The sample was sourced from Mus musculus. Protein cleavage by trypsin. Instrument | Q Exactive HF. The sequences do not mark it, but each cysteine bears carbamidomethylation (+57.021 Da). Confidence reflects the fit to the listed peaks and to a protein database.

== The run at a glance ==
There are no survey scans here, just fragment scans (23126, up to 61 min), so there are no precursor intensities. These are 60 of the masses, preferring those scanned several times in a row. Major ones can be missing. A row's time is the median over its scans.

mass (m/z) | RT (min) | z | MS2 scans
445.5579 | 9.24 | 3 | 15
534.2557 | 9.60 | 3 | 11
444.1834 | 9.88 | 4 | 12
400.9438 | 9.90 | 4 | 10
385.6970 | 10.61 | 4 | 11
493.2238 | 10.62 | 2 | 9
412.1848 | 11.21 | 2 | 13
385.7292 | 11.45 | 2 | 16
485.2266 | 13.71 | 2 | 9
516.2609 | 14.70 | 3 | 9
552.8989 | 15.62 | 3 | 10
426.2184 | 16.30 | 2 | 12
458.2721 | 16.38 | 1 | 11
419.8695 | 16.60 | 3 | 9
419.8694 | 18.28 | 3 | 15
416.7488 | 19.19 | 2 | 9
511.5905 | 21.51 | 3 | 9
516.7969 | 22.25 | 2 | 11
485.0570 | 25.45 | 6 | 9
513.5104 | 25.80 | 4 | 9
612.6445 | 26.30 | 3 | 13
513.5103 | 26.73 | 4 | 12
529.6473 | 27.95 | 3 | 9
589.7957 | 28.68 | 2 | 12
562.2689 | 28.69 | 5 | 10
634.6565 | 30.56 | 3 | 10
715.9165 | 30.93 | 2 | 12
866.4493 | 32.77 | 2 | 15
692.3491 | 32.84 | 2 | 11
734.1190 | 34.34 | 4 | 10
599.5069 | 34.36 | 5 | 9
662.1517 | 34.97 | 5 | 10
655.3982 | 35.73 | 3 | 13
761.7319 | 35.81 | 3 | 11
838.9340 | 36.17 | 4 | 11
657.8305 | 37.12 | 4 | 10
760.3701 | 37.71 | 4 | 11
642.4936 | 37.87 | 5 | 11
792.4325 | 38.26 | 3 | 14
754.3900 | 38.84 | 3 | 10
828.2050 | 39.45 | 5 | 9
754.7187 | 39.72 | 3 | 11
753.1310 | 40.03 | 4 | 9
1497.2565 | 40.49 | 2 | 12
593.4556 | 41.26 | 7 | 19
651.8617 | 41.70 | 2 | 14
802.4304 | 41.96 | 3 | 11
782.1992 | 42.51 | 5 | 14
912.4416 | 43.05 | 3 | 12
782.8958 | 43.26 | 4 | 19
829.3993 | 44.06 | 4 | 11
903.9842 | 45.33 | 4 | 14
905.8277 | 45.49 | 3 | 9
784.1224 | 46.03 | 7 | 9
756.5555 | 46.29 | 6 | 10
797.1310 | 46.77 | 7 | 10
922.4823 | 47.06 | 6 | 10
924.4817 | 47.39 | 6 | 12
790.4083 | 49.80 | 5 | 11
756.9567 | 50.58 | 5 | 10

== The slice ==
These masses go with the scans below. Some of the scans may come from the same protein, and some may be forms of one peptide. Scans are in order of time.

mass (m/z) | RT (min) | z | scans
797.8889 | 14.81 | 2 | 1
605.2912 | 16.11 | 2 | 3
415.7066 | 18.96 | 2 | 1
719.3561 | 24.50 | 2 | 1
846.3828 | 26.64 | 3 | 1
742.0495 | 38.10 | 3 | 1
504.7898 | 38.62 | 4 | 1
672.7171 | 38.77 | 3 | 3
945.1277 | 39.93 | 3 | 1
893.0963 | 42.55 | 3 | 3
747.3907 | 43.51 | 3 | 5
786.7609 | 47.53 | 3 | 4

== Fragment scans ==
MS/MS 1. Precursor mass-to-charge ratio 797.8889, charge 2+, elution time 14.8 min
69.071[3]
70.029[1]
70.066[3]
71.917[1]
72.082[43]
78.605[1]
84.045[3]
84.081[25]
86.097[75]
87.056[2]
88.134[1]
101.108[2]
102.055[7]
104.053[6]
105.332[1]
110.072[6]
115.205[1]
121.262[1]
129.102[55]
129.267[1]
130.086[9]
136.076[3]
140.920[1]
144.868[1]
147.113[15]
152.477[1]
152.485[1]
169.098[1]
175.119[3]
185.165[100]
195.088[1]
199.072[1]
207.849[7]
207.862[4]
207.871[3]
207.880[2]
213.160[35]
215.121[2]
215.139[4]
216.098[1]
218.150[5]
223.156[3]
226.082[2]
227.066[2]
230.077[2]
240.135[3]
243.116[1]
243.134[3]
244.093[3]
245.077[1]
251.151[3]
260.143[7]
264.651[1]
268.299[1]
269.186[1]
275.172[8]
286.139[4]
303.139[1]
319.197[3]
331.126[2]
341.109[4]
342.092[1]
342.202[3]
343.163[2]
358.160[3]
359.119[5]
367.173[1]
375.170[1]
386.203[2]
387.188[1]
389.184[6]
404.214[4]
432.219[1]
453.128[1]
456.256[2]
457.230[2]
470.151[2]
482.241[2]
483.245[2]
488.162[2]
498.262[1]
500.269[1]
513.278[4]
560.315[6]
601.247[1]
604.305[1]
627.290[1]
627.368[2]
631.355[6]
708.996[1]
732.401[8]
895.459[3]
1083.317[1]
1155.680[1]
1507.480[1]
Possible identities:
1. VIEDNEYTAREGAK, probability 99%
Source protein: Tyrosine-protein kinase Lyn (Lyn, P25911)
Peak identities:
72.082: imm. V
84.045: imm. E-H2O
84.081: imm. K-NH3
86.097: imm. L/I
87.056: imm. N
101.108: imm. K
102.055: imm. E
129.102: y1-H2O
130.086: y1-NH3
136.076: imm. Y
147.113: y1
185.165: a2
213.160: b2
215.139: internal-IE-CO
216.098: internal-NE-CO
218.150: y2
226.082: internal-NE-H2O
227.066: internal-ED-H2O
230.077: internal-DN
243.134: internal-IE
244.093: internal-NE
245.077: internal-ED
275.172: y3
341.109: internal-EDN-H2O
342.202: b3
358.160: internal-IED
359.119: internal-EDN
386.203: y4-H2O
387.188: y4-NH3
404.214: y4
457.230: b4
488.162: internal-EDNE
560.315: y5
627.290: y11^2+
631.355: y6
732.401: y7
895.459: y8

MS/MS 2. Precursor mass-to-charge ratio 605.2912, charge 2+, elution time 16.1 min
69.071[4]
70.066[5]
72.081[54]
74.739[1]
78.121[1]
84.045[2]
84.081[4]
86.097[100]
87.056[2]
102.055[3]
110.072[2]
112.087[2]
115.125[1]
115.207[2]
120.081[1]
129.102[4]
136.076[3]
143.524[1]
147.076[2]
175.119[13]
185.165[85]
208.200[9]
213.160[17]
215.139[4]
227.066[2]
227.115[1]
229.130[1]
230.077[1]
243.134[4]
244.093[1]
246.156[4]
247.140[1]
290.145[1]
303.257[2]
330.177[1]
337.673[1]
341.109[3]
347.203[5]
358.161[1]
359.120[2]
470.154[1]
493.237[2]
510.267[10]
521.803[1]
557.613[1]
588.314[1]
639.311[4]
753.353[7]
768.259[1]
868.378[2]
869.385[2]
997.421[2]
Compared with scan 1, the neutral mass is about 385.20 Da lighter. Recurring here: that scan's b2. Moved by the same mass: that scan's y5 to 175.119 (y1 here), y6 to 246.156 (y2 here), y7 to 347.203 (y3 here), y8 to 510.267 (y4 here).
Possible identities:
1. VIEDNEYTAR, probability 99%
Source protein: Tyrosine-protein kinase Lyn (Lyn, P25911)
Peak identities:
72.081: imm. V
84.045: imm. E-H2O
86.097: imm. L/I
87.056: imm. N
102.055: imm. E
112.087: imm. R-NH3
136.076: imm. Y
175.119: y1
185.165: a2
213.160: b2
215.139: internal-IE-CO
229.130: y2-NH3
230.077: internal-DN
243.134: internal-IE
244.093: internal-NE
246.156: y2
330.177: y3-NH3
341.109: internal-EDN-H2O
347.203: y3
358.161: internal-IED
359.120: internal-EDN
493.237: y4-NH3
510.267: y4
639.311: y5
753.353: y6
868.378: y7
997.421: y8

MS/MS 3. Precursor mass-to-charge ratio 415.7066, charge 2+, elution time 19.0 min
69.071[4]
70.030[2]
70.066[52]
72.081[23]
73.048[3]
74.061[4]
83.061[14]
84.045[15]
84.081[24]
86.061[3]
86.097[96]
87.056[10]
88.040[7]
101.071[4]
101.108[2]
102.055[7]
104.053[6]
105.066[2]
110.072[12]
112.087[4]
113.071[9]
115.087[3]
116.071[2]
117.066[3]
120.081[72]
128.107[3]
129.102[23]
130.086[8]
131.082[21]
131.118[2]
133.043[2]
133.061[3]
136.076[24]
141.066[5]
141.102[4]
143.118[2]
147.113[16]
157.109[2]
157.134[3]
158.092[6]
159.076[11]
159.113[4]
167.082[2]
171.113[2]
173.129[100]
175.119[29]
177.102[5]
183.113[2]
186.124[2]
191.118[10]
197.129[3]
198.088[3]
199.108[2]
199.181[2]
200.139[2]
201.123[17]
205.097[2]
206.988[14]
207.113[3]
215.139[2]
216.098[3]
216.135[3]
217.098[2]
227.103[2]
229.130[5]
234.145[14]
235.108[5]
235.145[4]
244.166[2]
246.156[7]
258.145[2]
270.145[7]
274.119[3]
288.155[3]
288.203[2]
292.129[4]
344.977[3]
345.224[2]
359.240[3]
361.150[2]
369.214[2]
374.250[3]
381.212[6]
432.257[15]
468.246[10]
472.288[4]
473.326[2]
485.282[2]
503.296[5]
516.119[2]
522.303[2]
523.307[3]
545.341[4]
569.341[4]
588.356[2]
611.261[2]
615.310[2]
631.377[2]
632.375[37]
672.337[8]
Possible identities:
1. ASGYAFSK, probability 95%
Source protein: Ighg protein (Ighg, Q8R3H6)
Peak identities:
84.081: imm. K-NH3
101.108: imm. K
120.081: imm. F
129.102: y1-H2O
130.086: y1-NH3
131.082: a2
136.076: imm. Y
141.066: b2-H2O
147.113: y1
159.076: b2
198.088: b3-H2O
216.098: b3
216.135: y2-H2O
234.145: y2
292.129: internal-GYA
361.150: b4-H2O
381.212: y3
615.310: y5
672.337: y6

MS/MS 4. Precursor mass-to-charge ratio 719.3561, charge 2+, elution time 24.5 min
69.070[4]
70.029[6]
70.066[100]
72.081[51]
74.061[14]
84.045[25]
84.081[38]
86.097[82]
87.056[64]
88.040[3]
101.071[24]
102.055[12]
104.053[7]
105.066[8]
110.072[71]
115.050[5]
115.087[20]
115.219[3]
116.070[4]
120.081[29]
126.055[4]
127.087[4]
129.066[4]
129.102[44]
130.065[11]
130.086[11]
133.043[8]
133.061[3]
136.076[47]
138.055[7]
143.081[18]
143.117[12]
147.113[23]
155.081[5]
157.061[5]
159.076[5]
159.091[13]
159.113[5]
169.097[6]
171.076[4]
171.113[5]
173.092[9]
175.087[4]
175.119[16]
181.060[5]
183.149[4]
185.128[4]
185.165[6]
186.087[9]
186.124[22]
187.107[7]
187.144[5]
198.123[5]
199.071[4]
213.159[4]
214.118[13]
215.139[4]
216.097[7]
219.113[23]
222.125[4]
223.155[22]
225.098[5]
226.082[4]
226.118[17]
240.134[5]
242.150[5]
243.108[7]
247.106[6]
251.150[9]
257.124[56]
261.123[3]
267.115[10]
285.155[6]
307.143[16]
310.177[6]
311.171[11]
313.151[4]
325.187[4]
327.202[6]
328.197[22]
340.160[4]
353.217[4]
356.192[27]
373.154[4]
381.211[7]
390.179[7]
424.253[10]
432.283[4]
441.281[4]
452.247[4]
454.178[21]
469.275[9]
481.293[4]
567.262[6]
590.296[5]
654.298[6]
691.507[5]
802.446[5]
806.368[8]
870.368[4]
Possible identities:
1. AANVLVSESLM[Oxidation]CK, probability 99%
Source protein: Tyrosine-protein kinase Lyn (Lyn, P25911)
Peak identities:
72.081: imm. V
84.045: imm. E-H2O
84.081: imm. K-NH3
86.097: imm. L/I
87.056: imm. N
102.055: imm. E
104.053: imm. M
115.087: a2
129.102: y1-H2O
130.086: y1-NH3
133.043: imm. C(cam)
143.081: b2
147.113: y1
257.124: b3
285.155: internal-ANV
307.143: y2
327.202: internal-NVL
328.197: a4
356.192: b4
390.179: y3-CH4SO
441.281: a5
452.247: b5-NH3
454.178: y3
469.275: b5
567.262: y4
590.296: y5-CH4SO
654.298: y5
806.368: y7-CH4SO
870.368: y7

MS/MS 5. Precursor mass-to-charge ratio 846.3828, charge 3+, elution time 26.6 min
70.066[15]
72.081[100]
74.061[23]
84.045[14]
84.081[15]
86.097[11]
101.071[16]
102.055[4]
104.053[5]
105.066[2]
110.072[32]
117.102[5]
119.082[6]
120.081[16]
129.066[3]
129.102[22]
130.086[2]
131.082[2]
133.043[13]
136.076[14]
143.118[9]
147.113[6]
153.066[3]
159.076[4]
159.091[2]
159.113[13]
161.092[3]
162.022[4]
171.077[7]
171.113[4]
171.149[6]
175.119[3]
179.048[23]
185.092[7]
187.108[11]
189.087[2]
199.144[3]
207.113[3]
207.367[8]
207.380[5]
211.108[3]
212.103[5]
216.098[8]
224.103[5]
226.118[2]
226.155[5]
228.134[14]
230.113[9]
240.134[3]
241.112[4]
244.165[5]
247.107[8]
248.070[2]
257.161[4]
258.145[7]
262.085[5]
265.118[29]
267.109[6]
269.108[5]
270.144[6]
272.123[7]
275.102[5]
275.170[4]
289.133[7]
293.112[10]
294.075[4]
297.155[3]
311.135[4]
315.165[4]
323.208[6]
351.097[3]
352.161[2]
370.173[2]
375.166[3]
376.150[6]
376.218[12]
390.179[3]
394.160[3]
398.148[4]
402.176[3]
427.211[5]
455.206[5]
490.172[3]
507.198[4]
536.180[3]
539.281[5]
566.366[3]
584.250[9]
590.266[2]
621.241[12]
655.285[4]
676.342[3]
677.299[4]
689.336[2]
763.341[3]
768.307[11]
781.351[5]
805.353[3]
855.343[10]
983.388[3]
Possible identities:
1. EYTCKVTQGTTSVVQSFNRGDC, probability 99%
Peak identities:
72.081: imm. V
74.061: imm. T
84.045: imm. E-H2O
84.081: imm. K-NH3
101.071: imm. Q
102.055: a1
120.081: imm. F
133.043: imm. C(cam)
136.076: imm. Y
179.048: y1
265.118: a2
275.102: b2-H2O
293.112: b2
294.075: y2
297.155: internal-VQS-H2O
315.165: internal-VQS
351.097: y3
376.150: b3-H2O
390.179: internal-TCK
394.160: b3
490.172: y4-NH3
507.198: y4
536.180: b4-H2O
621.241: y5
763.341: b6-H2O
768.307: y6
781.351: b6
855.343: y7
983.388: y8

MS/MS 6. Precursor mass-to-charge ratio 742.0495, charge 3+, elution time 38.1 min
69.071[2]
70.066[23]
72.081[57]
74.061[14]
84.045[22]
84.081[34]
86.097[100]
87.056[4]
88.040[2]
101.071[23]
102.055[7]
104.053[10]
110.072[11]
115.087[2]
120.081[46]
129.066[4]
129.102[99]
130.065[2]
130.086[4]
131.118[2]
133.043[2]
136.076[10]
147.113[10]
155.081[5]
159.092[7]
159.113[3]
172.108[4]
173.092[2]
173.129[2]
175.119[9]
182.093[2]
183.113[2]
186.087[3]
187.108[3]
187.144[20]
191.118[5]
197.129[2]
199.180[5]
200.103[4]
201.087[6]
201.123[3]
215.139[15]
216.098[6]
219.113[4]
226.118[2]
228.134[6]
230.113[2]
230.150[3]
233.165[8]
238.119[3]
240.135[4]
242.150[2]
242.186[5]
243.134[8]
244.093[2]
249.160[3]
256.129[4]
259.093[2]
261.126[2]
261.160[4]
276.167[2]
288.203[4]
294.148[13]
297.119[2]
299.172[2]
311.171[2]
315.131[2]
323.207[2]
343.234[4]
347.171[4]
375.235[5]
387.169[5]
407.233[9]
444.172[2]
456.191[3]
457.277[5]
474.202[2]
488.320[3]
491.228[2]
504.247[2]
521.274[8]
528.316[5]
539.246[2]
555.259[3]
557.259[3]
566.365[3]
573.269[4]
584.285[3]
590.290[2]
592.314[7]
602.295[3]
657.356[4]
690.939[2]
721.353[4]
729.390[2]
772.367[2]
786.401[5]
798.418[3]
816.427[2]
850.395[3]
Possible identities:
1. TLKPGTMSVQAFLEEANLM[Oxidation]K, probability 99%
Source protein: Tyrosine-protein kinase Lyn (Lyn, P25911)
Peak identities:
70.066: imm. P
72.081: imm. V
74.061: y1^2+
84.045: imm. E-H2O
84.081: imm. K-NH3
86.097: imm. L/I
87.056: imm. N
101.071: imm. Q
102.055: imm. E
104.053: imm. M
120.081: imm. F
129.102: y1-H2O
130.086: y1-NH3
147.113: y1
155.081: internal-PG
159.113: internal-SV-CO
172.108: internal-QA-CO
173.092: internal-EA-CO
186.087: internal-AN
187.108: internal-SV
187.144: a2
191.118: internal-AF-CO
197.129: b2-H2O
200.103: internal-QA
201.087: internal-EA
215.139: b2
219.113: internal-AF
228.134: internal-VQ
230.150: y2-CH4SO
233.165: internal-FL-CO
238.119: internal-PGT-H2O
242.186: internal-LK
243.134: internal-LE
249.160: b5^2+
256.129: internal-PGT
259.093: internal-EE
261.126: internal-LM[Oxidation]
261.160: internal-FL
294.148: y2
297.119: internal-EAN-H2O
299.172: internal-VQA
315.131: internal-EAN
343.234: b3
347.171: internal-QAF
387.169: internal-PGTM
407.233: y3
444.172: internal-EEAN
457.277: y4-CH4SO
474.202: internal-PGTMS
504.247: y4-NH3
521.274: y4
528.316: y5-CH4SO
573.269: internal-PGTMSV
592.314: y5
657.356: y6-CH4SO
721.353: y6
729.390: b7
786.401: y7-CH4SO
798.418: b8-H2O
816.427: b8
850.395: y7

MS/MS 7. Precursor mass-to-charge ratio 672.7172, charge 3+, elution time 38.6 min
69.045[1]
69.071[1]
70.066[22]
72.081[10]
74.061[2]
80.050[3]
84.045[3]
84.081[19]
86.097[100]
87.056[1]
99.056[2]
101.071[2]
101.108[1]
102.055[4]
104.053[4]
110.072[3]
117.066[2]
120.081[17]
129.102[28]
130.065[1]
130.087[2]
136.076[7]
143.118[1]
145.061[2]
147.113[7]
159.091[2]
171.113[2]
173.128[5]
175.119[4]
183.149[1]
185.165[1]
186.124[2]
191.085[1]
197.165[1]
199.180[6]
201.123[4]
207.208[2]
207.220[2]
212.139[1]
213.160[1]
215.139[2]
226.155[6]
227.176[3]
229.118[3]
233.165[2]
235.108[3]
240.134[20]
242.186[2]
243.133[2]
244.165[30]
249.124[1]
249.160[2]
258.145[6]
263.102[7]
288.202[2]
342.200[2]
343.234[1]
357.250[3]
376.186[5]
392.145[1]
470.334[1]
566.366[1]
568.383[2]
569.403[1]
Possible identities:
1. GSLLDFLKSDEGGKVLLPK, probability 90%
Source protein: Tyrosine-protein kinase Lyn (Lyn, P25911)
Peak identities:
70.066: imm. P
72.081: imm. V
74.061: y1^2+
84.045: imm. E-H2O
84.081: imm. K-NH3
86.097: imm. L/I
101.108: imm. K
102.055: imm. E
117.066: a2
120.081: imm. F
129.102: y1-H2O
130.087: y1-NH3
145.061: b2
147.113: y1
173.128: internal-SL-CO
185.165: internal-VL-CO
186.124: internal-GK
199.180: internal-LL-CO
201.123: internal-SL
213.160: internal-VL
226.155: y2-H2O
227.176: internal-LL
229.118: internal-LD
235.108: internal-DF-CO
240.134: b3-H2O
242.186: internal-LK
244.165: y2
258.145: b3
263.102: internal-DF
342.200: internal-LLD
357.250: y3
376.186: internal-LDF
470.334: y4
569.403: y5

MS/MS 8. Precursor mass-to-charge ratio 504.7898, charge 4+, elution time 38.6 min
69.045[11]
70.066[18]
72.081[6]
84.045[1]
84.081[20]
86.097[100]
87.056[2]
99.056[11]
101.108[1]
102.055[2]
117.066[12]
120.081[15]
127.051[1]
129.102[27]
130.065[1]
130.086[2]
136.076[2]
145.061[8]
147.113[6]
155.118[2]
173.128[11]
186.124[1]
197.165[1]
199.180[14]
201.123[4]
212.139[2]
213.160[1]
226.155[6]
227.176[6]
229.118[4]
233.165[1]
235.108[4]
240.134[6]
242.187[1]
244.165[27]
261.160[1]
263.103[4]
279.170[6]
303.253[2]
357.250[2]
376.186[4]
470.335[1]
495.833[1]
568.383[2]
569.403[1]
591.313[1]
Same neutral mass as scan 7, at another charge and at about the same time. The peaks in common include that scan's b2, y1, y2, y3, y4 and y5.
Possible identities:
1. GSLLDFLKSDEGGKVLLPK, probability 90%
Source protein: Tyrosine-protein kinase Lyn (Lyn, P25911)
Peak identities:
70.066: imm. P
72.081: imm. V
84.045: imm. E-H2O
84.081: imm. K-NH3
86.097: imm. L/I
101.108: imm. K
102.055: imm. E
117.066: a2
120.081: imm. F
127.051: b2-H2O
129.102: y1-H2O
130.086: y1-NH3
145.061: b2
147.113: y1
173.128: internal-SL-CO
186.124: internal-GK
199.180: internal-LL-CO
201.123: internal-SL
213.160: internal-VL
226.155: y2-H2O
227.176: internal-LL
229.118: internal-LD
233.165: internal-FL-CO
235.108: internal-DF-CO
240.134: b3-H2O
242.187: internal-LK
244.165: y2
261.160: internal-FL
263.103: internal-DF
357.250: y3
376.186: internal-LDF
470.335: y4
569.403: y5

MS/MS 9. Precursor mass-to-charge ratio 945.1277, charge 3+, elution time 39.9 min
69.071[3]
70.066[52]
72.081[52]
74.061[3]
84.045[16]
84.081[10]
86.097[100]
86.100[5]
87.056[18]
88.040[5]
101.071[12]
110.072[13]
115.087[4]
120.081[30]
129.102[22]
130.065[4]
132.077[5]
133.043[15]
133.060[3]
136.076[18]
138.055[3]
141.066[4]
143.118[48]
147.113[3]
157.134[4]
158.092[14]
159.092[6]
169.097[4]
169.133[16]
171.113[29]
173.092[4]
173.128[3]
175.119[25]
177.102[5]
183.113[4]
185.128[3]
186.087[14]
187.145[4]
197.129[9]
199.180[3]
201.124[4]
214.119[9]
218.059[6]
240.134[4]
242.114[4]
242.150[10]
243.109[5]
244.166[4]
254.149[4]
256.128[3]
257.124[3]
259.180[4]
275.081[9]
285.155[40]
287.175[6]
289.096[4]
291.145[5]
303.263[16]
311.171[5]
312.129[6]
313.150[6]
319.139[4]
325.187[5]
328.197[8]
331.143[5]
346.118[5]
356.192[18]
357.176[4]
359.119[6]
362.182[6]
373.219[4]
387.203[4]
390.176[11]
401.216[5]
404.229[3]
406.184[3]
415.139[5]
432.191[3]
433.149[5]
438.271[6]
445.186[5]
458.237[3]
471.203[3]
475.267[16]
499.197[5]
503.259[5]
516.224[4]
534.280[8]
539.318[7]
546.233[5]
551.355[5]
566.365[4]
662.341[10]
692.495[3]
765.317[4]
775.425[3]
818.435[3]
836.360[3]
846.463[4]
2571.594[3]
Possible identities:
1. AVNACGINCSALLQDDITAAIQCAKR, probability 90%
Source protein: Lysozyme C-2 (Lyz2, P08905)
Peak identities:
72.081: imm. V
74.061: imm. T
84.045: imm. Q-NH3
84.081: imm. K-NH3
86.097: imm. L/I
87.056: imm. N
88.040: imm. D
101.071: imm. Q
133.043: imm. C(cam)
143.118: a2
158.092: y1-NH3
171.113: b2
175.119: y1
285.155: b3
289.096: internal-ACG
328.197: a4
331.143: internal-CGI
346.118: internal-NAC
356.192: b4
357.176: internal-LQD
359.119: internal-QDD
432.191: internal-CSAL
433.149: internal-NCSA
445.186: internal-VNAC
499.197: b5-NH3
516.224: b5
534.280: y4
662.341: y5
775.425: y6
846.463: y7

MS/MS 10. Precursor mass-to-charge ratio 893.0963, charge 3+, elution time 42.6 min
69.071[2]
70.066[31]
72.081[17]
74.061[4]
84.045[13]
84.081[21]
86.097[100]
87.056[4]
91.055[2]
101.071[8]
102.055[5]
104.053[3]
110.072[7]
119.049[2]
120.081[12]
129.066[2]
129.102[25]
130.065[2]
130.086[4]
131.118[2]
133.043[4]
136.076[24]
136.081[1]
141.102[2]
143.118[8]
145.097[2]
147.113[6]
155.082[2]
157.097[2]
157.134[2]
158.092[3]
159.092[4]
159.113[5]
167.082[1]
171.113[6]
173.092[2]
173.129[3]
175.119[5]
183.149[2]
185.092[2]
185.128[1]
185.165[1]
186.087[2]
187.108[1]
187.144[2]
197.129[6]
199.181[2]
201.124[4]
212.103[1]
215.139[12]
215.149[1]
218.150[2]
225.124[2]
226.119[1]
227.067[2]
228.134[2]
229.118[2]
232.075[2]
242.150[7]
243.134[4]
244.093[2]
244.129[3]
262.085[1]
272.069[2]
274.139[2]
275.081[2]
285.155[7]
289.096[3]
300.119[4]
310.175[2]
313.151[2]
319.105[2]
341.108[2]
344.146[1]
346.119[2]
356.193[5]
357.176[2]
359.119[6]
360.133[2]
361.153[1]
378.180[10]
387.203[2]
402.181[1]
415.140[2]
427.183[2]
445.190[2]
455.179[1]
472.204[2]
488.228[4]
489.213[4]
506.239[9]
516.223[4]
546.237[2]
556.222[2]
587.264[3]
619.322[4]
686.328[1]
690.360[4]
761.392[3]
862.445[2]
Compared with scan 9, this peptide measures about 156.09 Da lighter. Recurring here: scan 9's b2, b3, b4 and b5. Shifted by that mass: scan 9's y4 to 378.180 (y3 here), y5 to 506.239 (y4 here), y6 to 619.322 (y5 here), y7 to 690.360 (y6 here).
Possible identities:
1. AVNACGINCSALLQDDITAAIQCAK, probability 99%
Source protein: Lysozyme C-2 (Lyz2, P08905)
Peak identities:
72.081: imm. V
74.061: y1^2+
84.045: imm. Q-NH3
84.081: imm. K-NH3
86.097: imm. L/I
87.056: imm. N
101.071: imm. Q
129.102: y1-H2O
130.086: y1-NH3
133.043: imm. C(cam)
143.118: a2
147.113: y1
171.113: b2
201.124: y2-NH3
218.150: y2
226.119: internal-TAA-H2O
244.129: internal-TAA
285.155: b3
289.096: internal-ACG
319.105: internal-CSA
344.146: internal-DDI
346.119: internal-NAC
356.193: b4
357.176: internal-LQD
359.119: internal-QDD
360.133: internal-QCA
361.153: y3-NH3
378.180: y3
402.181: internal-IQC
445.190: internal-VNAC
472.204: internal-LQDD
488.228: y4-H2O
489.213: y4-NH3
506.239: y4
516.223: b5
556.222: b6-NH3
619.322: y5
686.328: b7
690.360: y6
761.392: y7
862.445: y8

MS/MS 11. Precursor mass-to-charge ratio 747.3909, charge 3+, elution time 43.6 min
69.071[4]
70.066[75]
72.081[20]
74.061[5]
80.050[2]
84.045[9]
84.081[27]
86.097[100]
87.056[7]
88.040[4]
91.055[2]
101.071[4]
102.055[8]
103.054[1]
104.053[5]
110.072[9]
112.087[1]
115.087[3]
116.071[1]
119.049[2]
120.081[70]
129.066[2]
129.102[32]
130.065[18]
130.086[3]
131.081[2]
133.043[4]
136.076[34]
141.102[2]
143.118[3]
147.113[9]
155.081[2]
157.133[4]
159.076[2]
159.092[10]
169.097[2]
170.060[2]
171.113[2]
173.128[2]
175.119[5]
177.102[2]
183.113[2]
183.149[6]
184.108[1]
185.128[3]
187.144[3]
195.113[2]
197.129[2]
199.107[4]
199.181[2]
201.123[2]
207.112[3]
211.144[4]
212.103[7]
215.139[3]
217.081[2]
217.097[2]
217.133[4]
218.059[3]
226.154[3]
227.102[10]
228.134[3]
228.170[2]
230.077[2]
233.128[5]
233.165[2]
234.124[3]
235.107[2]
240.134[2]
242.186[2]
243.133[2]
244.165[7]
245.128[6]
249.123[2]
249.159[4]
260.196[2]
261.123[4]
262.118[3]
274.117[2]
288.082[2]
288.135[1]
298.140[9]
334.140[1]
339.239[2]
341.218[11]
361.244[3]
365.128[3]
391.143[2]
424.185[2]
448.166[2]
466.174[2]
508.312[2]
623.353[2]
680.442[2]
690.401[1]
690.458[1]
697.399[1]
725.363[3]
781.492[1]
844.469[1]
Possible identities:
1. FPIKWTAPEAINFGCFTIK, probability 90%
Source protein: Tyrosine-protein kinase Lyn (Lyn, P25911)
Peak identities:
70.066: imm. P
74.061: y1^2+
84.045: imm. E-H2O
84.081: imm. K-NH3
86.097: imm. L/I
87.056: imm. N
102.055: imm. E
120.081: imm. F
129.102: y1-H2O
130.086: y1-NH3
133.043: imm. C(cam)
141.102: internal-AP-CO
147.113: y1
157.133: internal-AI-CO
159.092: imm. W
169.097: internal-AP
183.149: internal-PI-CO
185.128: internal-AI
187.144: internal-TI-CO
197.129: internal-TI-H2O
199.107: internal-PE-CO
211.144: internal-PI
215.139: internal-TI
217.133: a2
218.059: internal-GC
227.102: internal-PE
228.134: internal-IN
234.124: internal-NF-CO
242.186: y2-H2O
245.128: b2
249.123: internal-FT
260.196: y2
262.118: internal-NF
288.135: internal-WT
298.140: internal-APE
339.239: internal-PIK
361.244: y3
365.128: internal-FGC
466.174: internal-GCFT
508.312: y4
697.399: internal-PIKWTA
725.363: y6
844.469: b7

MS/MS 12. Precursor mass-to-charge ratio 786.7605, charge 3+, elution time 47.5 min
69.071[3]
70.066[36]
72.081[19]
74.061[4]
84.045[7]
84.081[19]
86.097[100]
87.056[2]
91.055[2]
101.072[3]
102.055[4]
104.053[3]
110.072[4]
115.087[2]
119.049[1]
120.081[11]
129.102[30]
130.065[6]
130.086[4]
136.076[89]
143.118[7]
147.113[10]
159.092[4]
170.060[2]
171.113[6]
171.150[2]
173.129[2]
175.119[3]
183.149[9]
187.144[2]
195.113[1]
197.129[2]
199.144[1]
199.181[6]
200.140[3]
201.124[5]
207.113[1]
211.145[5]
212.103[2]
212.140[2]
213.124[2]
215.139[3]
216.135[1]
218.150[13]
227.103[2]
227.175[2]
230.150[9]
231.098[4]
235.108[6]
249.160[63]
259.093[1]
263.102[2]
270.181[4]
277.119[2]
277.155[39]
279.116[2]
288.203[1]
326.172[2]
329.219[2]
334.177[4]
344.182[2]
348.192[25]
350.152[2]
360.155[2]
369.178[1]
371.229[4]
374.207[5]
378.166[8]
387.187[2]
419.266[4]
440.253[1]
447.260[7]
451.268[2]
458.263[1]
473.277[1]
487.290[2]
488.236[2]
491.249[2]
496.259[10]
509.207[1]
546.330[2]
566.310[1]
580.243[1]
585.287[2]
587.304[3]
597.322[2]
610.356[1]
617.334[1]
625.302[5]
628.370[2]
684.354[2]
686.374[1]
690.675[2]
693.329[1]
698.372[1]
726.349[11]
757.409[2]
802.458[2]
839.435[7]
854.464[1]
Possible identities:
1. LYAVVTKEEPIYIITEFMAK, probability 99%
Source protein: Tyrosine-protein kinase Lyn (Lyn, P25911)
Peak identities:
70.066: imm. P
72.081: imm. V
74.061: y1^2+
84.045: imm. E-H2O
84.081: imm. K-NH3
86.097: imm. L/I
102.055: imm. E
104.053: imm. M
120.081: imm. F
129.102: y1-H2O
130.086: y1-NH3
136.076: imm. Y
143.118: internal-AV-CO
147.113: y1
171.113: internal-AV
171.150: internal-VV-CO
183.149: internal-PI-CO
187.144: internal-IT-CO
197.129: internal-IT-H2O
199.144: internal-VV
199.181: internal-II-CO
200.140: y2-H2O
201.124: y2-NH3
207.113: internal-YA-CO
211.145: internal-PI
212.140: internal-TK-H2O
215.139: internal-IT
218.150: y2
227.103: internal-EP
227.175: internal-II
230.150: internal-TK
231.098: internal-TE
235.108: internal-YA
249.160: a2
259.093: internal-EE
270.181: internal-AVV
277.119: internal-EF
277.155: b2
279.116: internal-FM
326.172: internal-ITE-H2O
329.219: internal-VTK
334.177: internal-YAV
344.182: internal-ITE
348.192: b3
350.152: internal-FMA
360.155: internal-TEF-H2O
369.178: internal-KEE-H2O
371.229: internal-AVVT
374.207: internal-PIY
378.166: internal-TEF
387.187: internal-KEE
419.266: a4
447.260: b4
458.263: internal-VTKE
487.290: internal-PIYI
488.236: internal-TKEE
491.249: internal-ITEF
496.259: y4
509.207: internal-TEFM
546.330: b5
625.302: y5
726.349: y6
839.435: y7

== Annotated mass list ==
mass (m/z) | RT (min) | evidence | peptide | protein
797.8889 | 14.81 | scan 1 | VIEDNEYTAREGAK | Lyn
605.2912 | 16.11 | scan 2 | VIEDNEYTAR | Lyn
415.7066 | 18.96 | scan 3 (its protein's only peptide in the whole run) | ASGYAFSK | Ighg (rests on one peptide)
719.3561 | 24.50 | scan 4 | AANVLVSESLM[Oxidation]CK | Lyn
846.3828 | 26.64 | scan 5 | EYTCKVTQGTTSVVQSFNRGDC | -
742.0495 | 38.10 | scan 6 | TLKPGTMSVQAFLEEANLM[Oxidation]K | Lyn
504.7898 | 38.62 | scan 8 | GSLLDFLKSDEGGKVLLPK | Lyn
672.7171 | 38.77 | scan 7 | GSLLDFLKSDEGGKVLLPK | Lyn
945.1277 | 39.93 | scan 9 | AVNACGINCSALLQDDITAAIQCAKR | Lyz2
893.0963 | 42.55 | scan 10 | AVNACGINCSALLQDDITAAIQCAK | Lyz2
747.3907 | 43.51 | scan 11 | FPIKWTAPEAINFGCFTIK | Lyn
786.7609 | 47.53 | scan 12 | LYAVVTKEEPIYIITEFMAK | Lyn

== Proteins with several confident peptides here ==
- Scans 1, 2, 4, 6, 7, 8, 11 and 12: 7 peptides of Tyrosine-protein kinase Lyn (Lyn, P25911). These scans cover residues 276-295, 305-343, 370-382 and 391-423 of its 512 residues.
- Scans 9 and 10: 2 peptides of Lysozyme C-2 (Lyz2, P08905). These scans cover residues 91-116 of its 148 residues.